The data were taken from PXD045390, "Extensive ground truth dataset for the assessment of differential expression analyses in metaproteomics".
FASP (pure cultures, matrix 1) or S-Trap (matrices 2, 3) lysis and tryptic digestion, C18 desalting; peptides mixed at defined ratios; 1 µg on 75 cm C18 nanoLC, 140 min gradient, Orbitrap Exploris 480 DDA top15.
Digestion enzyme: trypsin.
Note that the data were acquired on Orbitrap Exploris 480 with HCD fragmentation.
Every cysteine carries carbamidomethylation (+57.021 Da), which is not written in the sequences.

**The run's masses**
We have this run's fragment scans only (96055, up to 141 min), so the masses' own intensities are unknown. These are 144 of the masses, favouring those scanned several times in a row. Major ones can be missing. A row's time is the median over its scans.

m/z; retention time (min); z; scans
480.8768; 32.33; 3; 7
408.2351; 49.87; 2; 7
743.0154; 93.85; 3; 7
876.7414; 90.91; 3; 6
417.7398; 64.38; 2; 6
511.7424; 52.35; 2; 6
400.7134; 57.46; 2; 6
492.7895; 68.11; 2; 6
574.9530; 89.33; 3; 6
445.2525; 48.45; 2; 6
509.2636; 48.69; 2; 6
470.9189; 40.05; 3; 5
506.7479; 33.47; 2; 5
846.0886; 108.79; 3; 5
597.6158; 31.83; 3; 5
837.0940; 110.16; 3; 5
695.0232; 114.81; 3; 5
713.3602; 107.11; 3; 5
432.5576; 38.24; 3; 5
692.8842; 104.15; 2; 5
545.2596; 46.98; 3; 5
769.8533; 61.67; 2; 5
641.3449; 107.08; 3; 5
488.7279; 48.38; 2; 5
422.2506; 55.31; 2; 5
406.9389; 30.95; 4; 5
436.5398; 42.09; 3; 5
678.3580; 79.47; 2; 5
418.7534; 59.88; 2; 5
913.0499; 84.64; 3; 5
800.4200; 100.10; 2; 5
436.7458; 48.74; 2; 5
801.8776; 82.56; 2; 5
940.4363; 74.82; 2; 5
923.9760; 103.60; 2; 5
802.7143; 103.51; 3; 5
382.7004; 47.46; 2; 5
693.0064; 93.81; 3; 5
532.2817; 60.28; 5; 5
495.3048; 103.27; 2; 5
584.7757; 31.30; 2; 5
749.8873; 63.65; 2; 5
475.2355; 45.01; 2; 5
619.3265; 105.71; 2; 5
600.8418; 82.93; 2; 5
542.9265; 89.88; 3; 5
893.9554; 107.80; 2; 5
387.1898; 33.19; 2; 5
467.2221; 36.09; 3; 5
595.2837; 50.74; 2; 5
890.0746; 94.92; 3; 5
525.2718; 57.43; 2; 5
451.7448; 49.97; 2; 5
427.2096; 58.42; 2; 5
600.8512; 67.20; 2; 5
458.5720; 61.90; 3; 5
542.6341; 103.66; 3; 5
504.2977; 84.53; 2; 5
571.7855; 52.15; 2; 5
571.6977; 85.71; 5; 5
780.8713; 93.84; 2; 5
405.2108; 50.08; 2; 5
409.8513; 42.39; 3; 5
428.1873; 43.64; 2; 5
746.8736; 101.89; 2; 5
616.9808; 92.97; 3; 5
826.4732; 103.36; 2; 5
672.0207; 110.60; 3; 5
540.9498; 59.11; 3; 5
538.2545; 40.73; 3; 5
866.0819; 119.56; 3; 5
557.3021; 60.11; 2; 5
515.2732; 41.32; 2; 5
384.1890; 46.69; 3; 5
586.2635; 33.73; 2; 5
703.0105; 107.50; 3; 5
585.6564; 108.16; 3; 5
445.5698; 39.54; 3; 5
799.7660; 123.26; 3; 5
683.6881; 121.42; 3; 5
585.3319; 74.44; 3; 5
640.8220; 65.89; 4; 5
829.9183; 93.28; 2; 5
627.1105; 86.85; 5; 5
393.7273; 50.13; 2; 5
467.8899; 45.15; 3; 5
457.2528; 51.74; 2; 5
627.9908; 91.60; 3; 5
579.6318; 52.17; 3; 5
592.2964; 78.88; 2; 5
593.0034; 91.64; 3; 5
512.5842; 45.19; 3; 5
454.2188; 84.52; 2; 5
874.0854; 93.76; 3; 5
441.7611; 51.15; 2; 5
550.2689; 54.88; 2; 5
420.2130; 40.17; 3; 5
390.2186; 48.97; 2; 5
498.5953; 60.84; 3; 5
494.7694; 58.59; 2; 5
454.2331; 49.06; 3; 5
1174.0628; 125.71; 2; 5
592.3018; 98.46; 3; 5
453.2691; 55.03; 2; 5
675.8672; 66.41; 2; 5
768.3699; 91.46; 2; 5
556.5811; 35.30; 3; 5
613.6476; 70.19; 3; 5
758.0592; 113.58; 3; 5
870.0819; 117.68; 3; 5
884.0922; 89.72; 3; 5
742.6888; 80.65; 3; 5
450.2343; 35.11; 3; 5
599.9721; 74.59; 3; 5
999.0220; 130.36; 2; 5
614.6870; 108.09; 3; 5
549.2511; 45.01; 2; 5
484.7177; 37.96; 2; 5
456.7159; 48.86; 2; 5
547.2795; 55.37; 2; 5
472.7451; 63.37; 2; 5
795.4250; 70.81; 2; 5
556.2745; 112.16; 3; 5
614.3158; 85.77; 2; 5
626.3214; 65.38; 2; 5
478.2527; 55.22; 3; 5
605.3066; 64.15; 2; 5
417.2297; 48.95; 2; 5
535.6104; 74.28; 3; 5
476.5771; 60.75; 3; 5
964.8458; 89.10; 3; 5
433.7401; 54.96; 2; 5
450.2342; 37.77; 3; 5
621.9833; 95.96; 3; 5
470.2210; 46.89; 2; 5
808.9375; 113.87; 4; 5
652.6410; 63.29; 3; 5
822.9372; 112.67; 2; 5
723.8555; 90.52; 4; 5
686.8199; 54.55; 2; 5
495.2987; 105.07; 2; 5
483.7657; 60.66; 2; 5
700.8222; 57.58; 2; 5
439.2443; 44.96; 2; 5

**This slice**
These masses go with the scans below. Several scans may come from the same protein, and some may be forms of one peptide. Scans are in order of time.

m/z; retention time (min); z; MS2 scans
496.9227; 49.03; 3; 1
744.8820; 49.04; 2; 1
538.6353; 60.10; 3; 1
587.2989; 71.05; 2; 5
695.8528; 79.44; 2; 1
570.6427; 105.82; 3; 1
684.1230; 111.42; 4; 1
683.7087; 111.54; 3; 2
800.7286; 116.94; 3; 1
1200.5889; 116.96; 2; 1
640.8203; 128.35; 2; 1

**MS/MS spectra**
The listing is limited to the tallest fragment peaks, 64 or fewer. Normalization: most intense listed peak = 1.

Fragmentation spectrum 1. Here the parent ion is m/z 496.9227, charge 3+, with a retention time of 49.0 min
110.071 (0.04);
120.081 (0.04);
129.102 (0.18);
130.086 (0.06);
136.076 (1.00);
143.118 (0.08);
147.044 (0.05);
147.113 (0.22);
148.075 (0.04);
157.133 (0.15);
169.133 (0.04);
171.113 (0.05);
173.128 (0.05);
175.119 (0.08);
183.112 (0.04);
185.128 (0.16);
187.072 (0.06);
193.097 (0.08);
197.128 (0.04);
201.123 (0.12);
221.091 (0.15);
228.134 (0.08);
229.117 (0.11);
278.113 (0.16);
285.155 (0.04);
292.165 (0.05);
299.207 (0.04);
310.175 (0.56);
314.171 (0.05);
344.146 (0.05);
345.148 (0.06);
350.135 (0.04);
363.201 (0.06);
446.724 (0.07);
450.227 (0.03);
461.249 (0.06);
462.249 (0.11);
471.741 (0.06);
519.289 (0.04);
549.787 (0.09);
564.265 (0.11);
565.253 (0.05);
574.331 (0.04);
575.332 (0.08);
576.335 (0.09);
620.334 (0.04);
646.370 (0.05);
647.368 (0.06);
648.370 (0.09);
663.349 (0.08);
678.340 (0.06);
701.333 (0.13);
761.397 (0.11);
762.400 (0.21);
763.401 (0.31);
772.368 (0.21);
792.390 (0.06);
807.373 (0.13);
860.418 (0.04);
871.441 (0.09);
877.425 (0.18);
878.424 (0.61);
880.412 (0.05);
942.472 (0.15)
Sequences that fit:
1. YGGLGVAVAHNTSSR (99%)
Source protein: Conserved hypothetical exported protein (RL0574, Q1MLT6, Rhizobium johnstonii)
Ion assignments: 110.071 H immonium; 136.076 Y immonium; 175.119 y1; 193.097 a2; 221.091 b2; 228.134 internal GGL; 278.113 b3; 285.155 internal GGLG; 450.227 y4; 471.741 y9++; 549.787 y11++; 663.349 y14++; 701.333 y6; 772.368 y7; 871.441 y8; 942.472 y9

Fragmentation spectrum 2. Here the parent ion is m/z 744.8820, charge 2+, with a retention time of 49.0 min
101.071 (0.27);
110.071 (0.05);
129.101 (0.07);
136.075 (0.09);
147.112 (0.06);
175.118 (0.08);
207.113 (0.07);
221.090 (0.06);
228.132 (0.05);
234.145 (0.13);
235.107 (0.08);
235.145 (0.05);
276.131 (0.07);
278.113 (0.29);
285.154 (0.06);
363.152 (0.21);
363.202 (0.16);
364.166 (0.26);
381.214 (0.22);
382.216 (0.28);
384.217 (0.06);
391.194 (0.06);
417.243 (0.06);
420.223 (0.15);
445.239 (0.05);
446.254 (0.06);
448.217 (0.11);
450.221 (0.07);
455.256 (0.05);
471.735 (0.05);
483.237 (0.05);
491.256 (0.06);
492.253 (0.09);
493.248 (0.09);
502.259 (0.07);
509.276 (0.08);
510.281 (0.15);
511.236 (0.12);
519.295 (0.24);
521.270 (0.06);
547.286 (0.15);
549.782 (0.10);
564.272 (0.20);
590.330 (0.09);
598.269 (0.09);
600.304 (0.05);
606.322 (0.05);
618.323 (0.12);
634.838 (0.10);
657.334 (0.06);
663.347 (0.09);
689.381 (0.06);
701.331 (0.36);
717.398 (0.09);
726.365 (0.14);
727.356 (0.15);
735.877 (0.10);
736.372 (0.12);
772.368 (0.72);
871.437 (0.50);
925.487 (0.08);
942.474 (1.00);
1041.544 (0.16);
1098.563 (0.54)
Same neutral mass as scan 1, at another charge and at about the same time. Recurring here: scan 1's y1, y6, y7, y8, y9, y9++, y11++ and y14++.
Sequences that fit:
1. YGGLGVAVAHNTSSR (99%)
Source protein: Conserved hypothetical exported protein (RL0574, Q1MLT6, Rhizobium johnstonii)
Ion assignments: 110.071 H immonium; 136.075 Y immonium; 175.118 y1; 221.090 b2; 228.132 internal GGL; 278.113 b3; 285.154 internal GGLG; 363.202 a4; 391.194 b4; 420.223 a5; 448.217 b5; 471.735 y9++; 521.270 y10++; 547.286 b6; 549.782 y11++; 564.272 y5; 590.330 a7; 606.322 y12++; 618.323 b7; 634.838 y13++; 663.347 y14++; 701.331 y6; 735.877 parent-H2O++; 736.372 parent-NH3++; 772.368 y7; 871.437 y8; 925.487 b10; 942.474 y9; 1041.544 y10; 1098.563 y11

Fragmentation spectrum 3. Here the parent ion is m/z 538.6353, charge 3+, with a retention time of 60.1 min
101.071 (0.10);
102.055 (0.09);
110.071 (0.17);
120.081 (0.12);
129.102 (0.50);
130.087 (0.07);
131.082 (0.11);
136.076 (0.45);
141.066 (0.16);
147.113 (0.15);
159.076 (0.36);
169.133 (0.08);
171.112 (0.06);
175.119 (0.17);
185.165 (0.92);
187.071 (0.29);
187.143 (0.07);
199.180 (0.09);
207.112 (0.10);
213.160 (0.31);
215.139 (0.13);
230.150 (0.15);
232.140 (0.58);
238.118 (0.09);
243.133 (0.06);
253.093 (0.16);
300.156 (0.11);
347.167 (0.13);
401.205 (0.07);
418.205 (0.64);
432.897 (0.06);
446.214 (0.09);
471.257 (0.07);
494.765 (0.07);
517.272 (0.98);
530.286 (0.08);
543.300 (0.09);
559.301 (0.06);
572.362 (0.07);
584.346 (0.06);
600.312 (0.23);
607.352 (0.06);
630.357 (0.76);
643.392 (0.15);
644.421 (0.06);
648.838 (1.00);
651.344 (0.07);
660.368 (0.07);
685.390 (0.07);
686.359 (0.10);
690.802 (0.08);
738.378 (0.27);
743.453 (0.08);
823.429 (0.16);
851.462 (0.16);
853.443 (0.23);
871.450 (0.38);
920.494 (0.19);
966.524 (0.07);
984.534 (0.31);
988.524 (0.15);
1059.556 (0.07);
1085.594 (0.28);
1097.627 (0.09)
Sequences that fit:
1. GEITKPGSTIIVADGR (99%)
Source protein: Medium/long-chain acyl-CoA thioesterase YigI (RL0317, Q1MMJ5, Rhizobium johnstonii)
Ion assignments: 102.055 E immonium; 159.076 a2; 171.112 internal VA; 175.119 y1; 185.165 internal IV-CO; 187.071 b2; 187.143 internal IT-CO; 213.160 internal IV; 215.139 internal IT; 230.150 internal TK; 232.140 y2; 243.133 internal EI; 300.156 b3; 347.167 y3; 401.205 b4; 418.205 y4; 517.272 y5; 543.300 y11++; 607.352 y12++; 630.357 y6; 853.443 b9-H2O; 871.450 b9; 966.524 b10-H2O; 984.534 b10; 1085.594 y11; 1097.627 b11

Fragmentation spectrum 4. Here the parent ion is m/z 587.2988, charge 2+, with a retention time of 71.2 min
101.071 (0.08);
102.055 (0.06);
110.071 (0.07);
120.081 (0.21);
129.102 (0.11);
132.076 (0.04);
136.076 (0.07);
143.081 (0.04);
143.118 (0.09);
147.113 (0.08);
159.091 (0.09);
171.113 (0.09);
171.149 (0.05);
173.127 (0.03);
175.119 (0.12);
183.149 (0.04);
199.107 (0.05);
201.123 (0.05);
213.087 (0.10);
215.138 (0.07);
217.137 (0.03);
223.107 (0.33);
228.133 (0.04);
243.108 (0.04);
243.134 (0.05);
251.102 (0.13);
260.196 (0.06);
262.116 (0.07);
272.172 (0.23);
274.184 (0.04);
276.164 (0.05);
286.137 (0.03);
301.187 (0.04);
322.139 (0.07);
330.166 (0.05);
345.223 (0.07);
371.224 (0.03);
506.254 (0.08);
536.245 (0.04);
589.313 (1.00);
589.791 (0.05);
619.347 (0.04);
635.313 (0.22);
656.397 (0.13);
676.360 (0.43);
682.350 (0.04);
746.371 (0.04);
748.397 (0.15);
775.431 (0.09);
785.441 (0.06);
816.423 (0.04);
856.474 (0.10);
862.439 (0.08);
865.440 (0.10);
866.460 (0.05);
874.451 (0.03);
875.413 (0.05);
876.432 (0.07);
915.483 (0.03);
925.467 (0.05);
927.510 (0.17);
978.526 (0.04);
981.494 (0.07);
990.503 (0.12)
Sequences that fit: unknown

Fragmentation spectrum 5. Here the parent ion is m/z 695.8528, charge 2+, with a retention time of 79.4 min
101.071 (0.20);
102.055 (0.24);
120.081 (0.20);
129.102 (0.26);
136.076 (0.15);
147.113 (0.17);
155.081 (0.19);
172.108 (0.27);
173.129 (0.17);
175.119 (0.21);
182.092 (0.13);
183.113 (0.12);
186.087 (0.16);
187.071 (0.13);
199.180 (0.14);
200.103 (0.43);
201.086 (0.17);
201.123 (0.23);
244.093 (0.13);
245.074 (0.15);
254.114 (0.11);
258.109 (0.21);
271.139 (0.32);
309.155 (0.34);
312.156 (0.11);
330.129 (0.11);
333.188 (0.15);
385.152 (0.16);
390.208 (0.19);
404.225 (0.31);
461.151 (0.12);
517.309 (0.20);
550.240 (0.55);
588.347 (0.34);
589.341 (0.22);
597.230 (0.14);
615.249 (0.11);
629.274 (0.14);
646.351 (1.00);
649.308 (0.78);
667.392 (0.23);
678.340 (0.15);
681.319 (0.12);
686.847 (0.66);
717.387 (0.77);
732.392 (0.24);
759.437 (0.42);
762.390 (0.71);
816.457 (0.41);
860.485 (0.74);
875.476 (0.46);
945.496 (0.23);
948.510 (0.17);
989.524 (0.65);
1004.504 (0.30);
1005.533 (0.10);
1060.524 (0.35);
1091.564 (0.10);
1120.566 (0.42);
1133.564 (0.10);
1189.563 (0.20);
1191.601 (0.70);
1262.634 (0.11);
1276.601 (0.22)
Sequences that fit:
1. QAAMETIGAELTR (99%)
Source protein: Medium/long-chain acyl-CoA thioesterase YigI (RL0317, Q1MMJ5, Rhizobium johnstonii)
Ion assignments: 101.071 a1; 102.055 E immonium; 172.108 a2; 175.119 y1; 182.092 b2-H2O; 200.103 b2; 254.114 b3-NH3; 271.139 b3; 385.152 b4-NH3; 615.249 b6-NH3; 646.351 y6; 686.847 parent-H2O++; 759.437 y7; 860.485 y8; 989.524 y9; 1120.566 y10; 1191.601 y11; 1262.634 y12
Probably co-isolated: ADAEELLVCGTGR (2+, m/z 695.83): 187.071 b2; 258.109 b3; 333.188 y3; 390.208 y4; 550.240 y5; 629.274 b6; 649.308 y6; 762.390 y7; 875.476 y8; 1133.564 y10

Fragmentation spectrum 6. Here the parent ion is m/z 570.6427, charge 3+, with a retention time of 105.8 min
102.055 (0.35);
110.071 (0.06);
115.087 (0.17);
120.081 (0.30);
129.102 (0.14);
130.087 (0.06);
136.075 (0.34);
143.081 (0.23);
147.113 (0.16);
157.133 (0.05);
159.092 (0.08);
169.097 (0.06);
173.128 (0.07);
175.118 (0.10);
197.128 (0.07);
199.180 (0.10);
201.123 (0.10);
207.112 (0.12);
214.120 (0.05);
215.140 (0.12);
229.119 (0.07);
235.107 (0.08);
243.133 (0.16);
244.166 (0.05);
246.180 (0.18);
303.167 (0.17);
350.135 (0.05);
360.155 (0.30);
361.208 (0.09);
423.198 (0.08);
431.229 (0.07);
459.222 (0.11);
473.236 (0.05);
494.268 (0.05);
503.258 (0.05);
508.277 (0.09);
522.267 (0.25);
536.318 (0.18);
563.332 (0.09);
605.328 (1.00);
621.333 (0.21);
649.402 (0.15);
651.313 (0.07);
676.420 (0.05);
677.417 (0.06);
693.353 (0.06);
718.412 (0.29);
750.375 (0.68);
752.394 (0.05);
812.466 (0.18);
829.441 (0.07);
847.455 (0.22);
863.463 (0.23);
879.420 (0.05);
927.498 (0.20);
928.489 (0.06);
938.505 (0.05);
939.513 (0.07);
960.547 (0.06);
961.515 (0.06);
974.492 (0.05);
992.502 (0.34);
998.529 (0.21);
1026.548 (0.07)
Sequences that fit:
1. VEHGVVEIELPFDVK (99%)
Source protein: Medium/long-chain acyl-CoA thioesterase YigI (RL0317, Q1MMJ5, Rhizobium johnstonii)
Ion assignments: 102.055 E immonium; 110.071 H immonium; 120.081 F immonium; 129.102 y1-H2O; 130.087 y1-NH3; 147.113 y1; 201.123 a2; 215.140 internal EI-CO; 229.119 b2; 243.133 internal EI; 246.180 y2; 303.167 y5++; 360.155 internal PFD; 361.208 y3; 423.198 b4; 459.222 internal PFDV; 473.236 internal LPFD; 494.268 a5; 508.277 y4; 522.267 b5; 605.328 y5; 621.333 b6; 718.412 y6; 750.375 b7; 829.441 y7-H2O; 847.455 y7; 863.463 b8; 960.547 y8; 974.492 b9-H2O; 992.502 b9
Probably co-isolated: AAADYLTLFR (2+, m/z 570.81): 143.081 b2; 175.118 y1; 214.120 b3; 536.318 y4; 649.402 y5; 812.466 y6; 927.498 y7; 998.529 y8

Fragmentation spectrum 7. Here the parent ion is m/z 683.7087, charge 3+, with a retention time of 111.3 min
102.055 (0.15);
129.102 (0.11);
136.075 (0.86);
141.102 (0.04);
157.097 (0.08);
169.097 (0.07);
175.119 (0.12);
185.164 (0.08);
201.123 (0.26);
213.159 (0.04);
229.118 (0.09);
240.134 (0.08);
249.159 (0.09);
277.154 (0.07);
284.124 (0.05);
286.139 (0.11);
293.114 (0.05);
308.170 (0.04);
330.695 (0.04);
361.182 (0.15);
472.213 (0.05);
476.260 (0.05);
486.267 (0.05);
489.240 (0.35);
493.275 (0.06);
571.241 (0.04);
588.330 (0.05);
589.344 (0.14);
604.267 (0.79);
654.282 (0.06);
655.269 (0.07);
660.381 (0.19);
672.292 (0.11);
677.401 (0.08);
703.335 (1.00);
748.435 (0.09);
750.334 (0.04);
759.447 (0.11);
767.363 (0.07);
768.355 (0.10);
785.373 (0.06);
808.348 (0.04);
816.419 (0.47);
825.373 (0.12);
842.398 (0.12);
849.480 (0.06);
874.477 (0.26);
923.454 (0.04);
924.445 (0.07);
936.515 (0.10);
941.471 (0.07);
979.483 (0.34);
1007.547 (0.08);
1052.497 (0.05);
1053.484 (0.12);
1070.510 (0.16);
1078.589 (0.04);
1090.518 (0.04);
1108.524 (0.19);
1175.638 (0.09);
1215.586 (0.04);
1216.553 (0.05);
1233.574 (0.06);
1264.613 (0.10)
Sequences that fit:
1. HGLPALAVDPAASTAALFQAK (99%)
Source protein: Conserved hypothetical exported protein (RL0574, Q1MLT6, Rhizobium johnstonii)
Ion assignments: 129.102 y1-H2O; 201.123 y2-NH3; 240.134 internal PAA; 284.124 internal DPA; 286.139 internal AVD; 308.170 b3; 330.695 b7++; 476.260 b5; 486.267 b10++; 493.275 y4; 589.344 b6; 660.381 b7; 677.401 y6; 748.435 y7; 759.447 b8; 849.480 y8; 874.477 b9; 936.515 y9; 1007.547 y10; 1078.589 y11; 1175.638 y12
Probably co-isolated: DLNNNTIGVEYLVDQGER (3+, m/z 683.67): 175.119 y1; 229.118 b2; 361.182 y3; 489.240 y4; 604.267 y5; 672.292 b6; 703.335 y6; 785.373 b7; 816.419 y7; 842.398 b8; 941.471 b9; 979.483 y8; 1070.510 b10; 1108.524 y9; 1233.574 b11; 1264.613 y11

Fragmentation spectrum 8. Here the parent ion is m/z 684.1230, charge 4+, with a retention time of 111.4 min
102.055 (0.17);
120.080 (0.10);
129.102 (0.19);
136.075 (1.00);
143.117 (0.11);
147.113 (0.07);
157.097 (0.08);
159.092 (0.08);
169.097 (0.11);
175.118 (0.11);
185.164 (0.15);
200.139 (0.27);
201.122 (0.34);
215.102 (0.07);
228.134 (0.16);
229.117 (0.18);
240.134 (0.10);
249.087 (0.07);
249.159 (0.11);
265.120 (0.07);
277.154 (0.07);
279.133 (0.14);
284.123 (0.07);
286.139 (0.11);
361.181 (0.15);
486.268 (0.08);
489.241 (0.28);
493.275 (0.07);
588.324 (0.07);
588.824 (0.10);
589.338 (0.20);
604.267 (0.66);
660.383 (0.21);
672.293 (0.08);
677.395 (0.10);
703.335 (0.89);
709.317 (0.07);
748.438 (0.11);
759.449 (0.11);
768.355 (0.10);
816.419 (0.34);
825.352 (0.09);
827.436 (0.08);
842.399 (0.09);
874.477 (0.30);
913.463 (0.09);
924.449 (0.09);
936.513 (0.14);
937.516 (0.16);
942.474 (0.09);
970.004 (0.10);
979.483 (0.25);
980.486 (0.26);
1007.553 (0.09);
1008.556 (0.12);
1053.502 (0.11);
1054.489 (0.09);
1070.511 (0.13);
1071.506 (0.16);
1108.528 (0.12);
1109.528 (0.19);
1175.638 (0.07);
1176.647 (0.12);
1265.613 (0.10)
Sequences that fit:
1. HGLPALAVDPAASTAALFQ(-nh3)AKRMASAGK (30%)
Source protein: Conserved hypothetical exported protein (RL0574, Q1MLT6, Rhizobium johnstonii), if the peptide is right
Ion assignments: 120.080 F immonium; 129.102 y1-H2O; 147.113 y1; 486.268 b10++; 589.338 b6; 660.383 b7; 759.449 b8; 874.477 b9; 979.483 y20-NH3++; 1007.553 b21++

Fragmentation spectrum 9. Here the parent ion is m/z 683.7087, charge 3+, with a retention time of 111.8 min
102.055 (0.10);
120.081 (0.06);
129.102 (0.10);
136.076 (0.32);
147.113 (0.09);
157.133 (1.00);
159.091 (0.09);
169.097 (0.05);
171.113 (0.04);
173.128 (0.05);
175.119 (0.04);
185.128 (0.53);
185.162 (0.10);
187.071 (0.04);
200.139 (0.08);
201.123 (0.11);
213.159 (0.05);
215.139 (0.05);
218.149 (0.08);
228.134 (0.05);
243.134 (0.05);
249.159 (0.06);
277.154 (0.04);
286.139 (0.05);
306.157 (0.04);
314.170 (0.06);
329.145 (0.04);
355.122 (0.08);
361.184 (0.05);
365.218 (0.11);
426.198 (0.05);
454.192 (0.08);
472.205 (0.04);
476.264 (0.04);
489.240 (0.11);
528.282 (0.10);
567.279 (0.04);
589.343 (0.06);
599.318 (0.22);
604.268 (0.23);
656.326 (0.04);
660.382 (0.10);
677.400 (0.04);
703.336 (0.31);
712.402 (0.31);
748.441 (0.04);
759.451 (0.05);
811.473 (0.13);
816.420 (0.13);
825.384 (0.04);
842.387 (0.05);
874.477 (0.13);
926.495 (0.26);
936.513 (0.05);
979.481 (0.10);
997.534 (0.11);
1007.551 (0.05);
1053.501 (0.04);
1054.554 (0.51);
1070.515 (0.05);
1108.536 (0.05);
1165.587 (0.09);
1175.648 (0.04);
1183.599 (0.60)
Same precursor as scan 7. Shared peaks include that scan's b7, b8, b9, y6, y7, y9, y10 and y12.
Sequences that fit:
1. HGLPALAVDPAASTAALFQAK (90%)
Source protein: Conserved hypothetical exported protein (RL0574, Q1MLT6, Rhizobium johnstonii)
Ion assignments: 120.081 F immonium; 129.102 y1-H2O; 147.113 y1; 200.139 y2-H2O; 201.123 y2-NH3; 218.149 y2; 476.264 b5; 589.343 b6; 660.382 b7; 677.400 y6; 748.441 y7; 759.451 b8; 874.477 b9; 936.513 y9; 1007.551 y10; 1175.648 y12
Probably co-isolated: AIEGADVIAYFAK (2+, m/z 684.37): 185.128 b2; 314.170 b3; 365.218 y3; 528.282 y4; 599.318 y5; 656.326 b7; 712.402 y6; 811.473 y7; 926.495 y8; 997.534 y9; 1054.554 y10; 1183.599 y11

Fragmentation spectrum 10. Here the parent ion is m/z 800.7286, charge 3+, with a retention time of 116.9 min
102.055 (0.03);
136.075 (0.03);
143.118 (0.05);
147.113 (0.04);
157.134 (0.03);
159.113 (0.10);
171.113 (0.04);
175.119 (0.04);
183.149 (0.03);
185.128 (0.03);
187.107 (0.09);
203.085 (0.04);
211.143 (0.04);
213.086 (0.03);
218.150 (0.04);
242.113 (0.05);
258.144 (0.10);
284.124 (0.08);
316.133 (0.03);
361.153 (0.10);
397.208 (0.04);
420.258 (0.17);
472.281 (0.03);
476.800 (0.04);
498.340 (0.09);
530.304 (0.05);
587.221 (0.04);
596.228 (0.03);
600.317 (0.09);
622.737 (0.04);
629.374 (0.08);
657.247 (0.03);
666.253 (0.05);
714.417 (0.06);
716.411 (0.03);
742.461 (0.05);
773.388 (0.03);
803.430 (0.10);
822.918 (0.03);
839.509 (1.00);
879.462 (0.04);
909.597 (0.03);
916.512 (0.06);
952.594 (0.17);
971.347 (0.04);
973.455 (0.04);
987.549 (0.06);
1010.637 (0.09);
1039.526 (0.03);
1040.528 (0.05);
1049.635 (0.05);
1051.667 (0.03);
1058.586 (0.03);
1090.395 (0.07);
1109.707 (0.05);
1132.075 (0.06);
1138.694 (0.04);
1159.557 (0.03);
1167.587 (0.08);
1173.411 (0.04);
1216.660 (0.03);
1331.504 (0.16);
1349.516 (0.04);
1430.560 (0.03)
Sequences that fit:
1. MAGTPSDGEDETASVLPLVNQLR (99%)
Source protein: Conserved hypothetical exported protein (RL0574, Q1MLT6, Rhizobium johnstonii)
Ion assignments: 102.055 E immonium; 159.113 internal SV-CO; 175.119 y1; 183.149 internal LP-CO; 187.107 internal SV; 203.085 b2; 211.143 internal LP; 258.144 internal ASV; 361.153 b4; 420.258 y7++; 476.800 y8++; 530.304 y4; 629.374 y5; 742.461 y6; 839.509 y7; 952.594 y8; 1051.667 y9; 1090.395 b11; 1138.694 y10; 1331.504 b14-H2O; 1349.516 b14; 1430.560 b15-H2O

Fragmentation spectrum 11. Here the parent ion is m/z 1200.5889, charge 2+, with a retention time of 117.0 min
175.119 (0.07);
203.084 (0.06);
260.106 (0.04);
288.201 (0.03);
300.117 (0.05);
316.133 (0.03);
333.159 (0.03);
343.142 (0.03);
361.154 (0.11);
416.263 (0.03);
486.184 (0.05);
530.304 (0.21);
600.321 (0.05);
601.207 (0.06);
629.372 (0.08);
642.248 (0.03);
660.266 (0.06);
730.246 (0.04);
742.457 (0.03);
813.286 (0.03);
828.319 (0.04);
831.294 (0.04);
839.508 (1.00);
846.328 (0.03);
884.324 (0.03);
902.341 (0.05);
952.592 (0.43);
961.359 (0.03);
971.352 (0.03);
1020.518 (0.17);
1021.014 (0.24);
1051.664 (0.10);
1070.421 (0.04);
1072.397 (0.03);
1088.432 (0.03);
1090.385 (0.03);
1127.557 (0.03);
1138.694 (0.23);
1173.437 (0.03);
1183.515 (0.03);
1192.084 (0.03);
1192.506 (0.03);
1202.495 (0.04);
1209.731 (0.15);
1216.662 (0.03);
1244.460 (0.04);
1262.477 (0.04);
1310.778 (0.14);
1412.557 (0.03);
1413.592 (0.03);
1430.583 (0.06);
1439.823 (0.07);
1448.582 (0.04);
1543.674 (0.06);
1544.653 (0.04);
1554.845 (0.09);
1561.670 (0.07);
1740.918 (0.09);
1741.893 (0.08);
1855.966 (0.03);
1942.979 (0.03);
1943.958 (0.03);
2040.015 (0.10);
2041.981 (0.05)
Same neutral mass as scan 10, at another charge and at about the same time. Shared peaks include scan 10's y1, y4, y5, y6, y7, y8, y9 and y10.
Sequences that fit:
1. MAGTPSDGEDETASVLPLVNQLR (99%)
Source protein: Conserved hypothetical exported protein (RL0574, Q1MLT6, Rhizobium johnstonii)
Ion assignments: 175.119 y1; 203.084 b2; 260.106 b3; 288.201 y2; 300.117 internal PSD; 333.159 a4; 343.142 b4-H2O; 361.154 b4; 416.263 y3; 486.184 internal PSDGE; 530.304 y4; 601.207 internal PSDGED; 629.372 y5; 660.266 b7; 742.457 y6; 828.319 b9-H2O; 839.508 y7; 846.328 b9; 952.592 y8; 961.359 b10; 1020.518 y19++; 1021.014 y19++ M+1; 1051.664 y9; 1072.397 b11-H2O; 1138.694 y10; 1173.437 b12-H2O; 1192.084 parent-NH3++; 1209.731 y11; 1262.477 b13; 1310.778 y12; 1430.583 b15-H2O; 1439.823 y13; 1448.582 b15; 1554.845 y14; 1561.670 b16; 1740.918 y16; 1942.979 y18; 2040.015 y19

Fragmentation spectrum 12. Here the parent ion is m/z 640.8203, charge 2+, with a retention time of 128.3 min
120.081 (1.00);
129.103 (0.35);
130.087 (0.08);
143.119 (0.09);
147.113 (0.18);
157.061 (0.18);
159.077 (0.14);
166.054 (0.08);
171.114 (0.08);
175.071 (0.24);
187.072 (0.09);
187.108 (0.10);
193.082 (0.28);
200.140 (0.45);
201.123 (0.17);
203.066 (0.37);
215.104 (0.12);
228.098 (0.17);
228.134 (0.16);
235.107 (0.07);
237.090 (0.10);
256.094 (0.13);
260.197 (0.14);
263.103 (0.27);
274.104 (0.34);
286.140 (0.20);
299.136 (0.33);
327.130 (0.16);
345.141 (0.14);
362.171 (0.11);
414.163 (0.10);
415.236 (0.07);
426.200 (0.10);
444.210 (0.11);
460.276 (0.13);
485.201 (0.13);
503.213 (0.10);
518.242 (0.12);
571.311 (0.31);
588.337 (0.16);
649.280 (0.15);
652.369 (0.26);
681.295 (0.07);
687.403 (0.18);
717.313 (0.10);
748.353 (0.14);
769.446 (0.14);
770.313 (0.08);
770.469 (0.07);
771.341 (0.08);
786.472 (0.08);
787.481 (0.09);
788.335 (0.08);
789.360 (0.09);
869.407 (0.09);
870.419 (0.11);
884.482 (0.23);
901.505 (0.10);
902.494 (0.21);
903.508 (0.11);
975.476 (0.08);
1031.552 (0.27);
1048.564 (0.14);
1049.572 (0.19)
Sequences that fit:
1. NLPYWAMVLSS (60%)
Source protein: Conserved hypothetical exported protein (RL0574, Q1MLT6, Rhizobium johnstonii), if the peptide is right
Ion assignments: 175.071 y2-H2O; 193.082 y2; 200.140 a2; 228.134 b2; 975.476 b8

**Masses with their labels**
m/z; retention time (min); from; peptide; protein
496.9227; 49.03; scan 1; YGGLGVAVAHNTSSR; Conserved hypothetical exported protein (Q1MLT6)
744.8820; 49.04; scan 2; YGGLGVAVAHNTSSR; Conserved hypothetical exported protein (Q1MLT6)
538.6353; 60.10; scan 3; GEITKPGSTIIVADGR; Medium/long-chain acyl-CoA thioesterase YigI (Q1MMJ5)
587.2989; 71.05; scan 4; no label; -
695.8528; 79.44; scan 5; QAAMETIGAELTR; Medium/long-chain acyl-CoA thioesterase YigI (Q1MMJ5)
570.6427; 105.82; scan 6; VEHGVVEIELPFDVK; Medium/long-chain acyl-CoA thioesterase YigI (Q1MMJ5)
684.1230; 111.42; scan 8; HGLPALAVDPAASTAALFQ(-nh3)AKRMASAGK (only a guess); Conserved hypothetical exported protein (Q1MLT6), if the peptide is right
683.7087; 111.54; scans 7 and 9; HGLPALAVDPAASTAALFQAK; Conserved hypothetical exported protein (Q1MLT6)
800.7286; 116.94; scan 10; MAGTPSDGEDETASVLPLVNQLR; Conserved hypothetical exported protein (Q1MLT6)
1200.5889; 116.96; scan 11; MAGTPSDGEDETASVLPLVNQLR; Conserved hypothetical exported protein (Q1MLT6)
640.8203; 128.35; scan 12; NLPYWAMVLSS (uncertain); Conserved hypothetical exported protein (Q1MLT6), if the peptide is right

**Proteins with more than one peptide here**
- Scans 1, 2, 7, 9, 10 and 11: 3 peptides of Conserved hypothetical exported protein (RL0574, Q1MLT6, Rhizobium johnstonii). These scans cover residues 32-54, 57-77 and 140-154 of its 165 residues. Scans 8 and 12 may belong here too.
- Scans 3, 5 and 6: 3 peptides of Medium/long-chain acyl-CoA thioesterase YigI (RL0317, Q1MMJ5, Rhizobium johnstonii). These scans cover residues 40-67 and 124-139 of its 169 residues.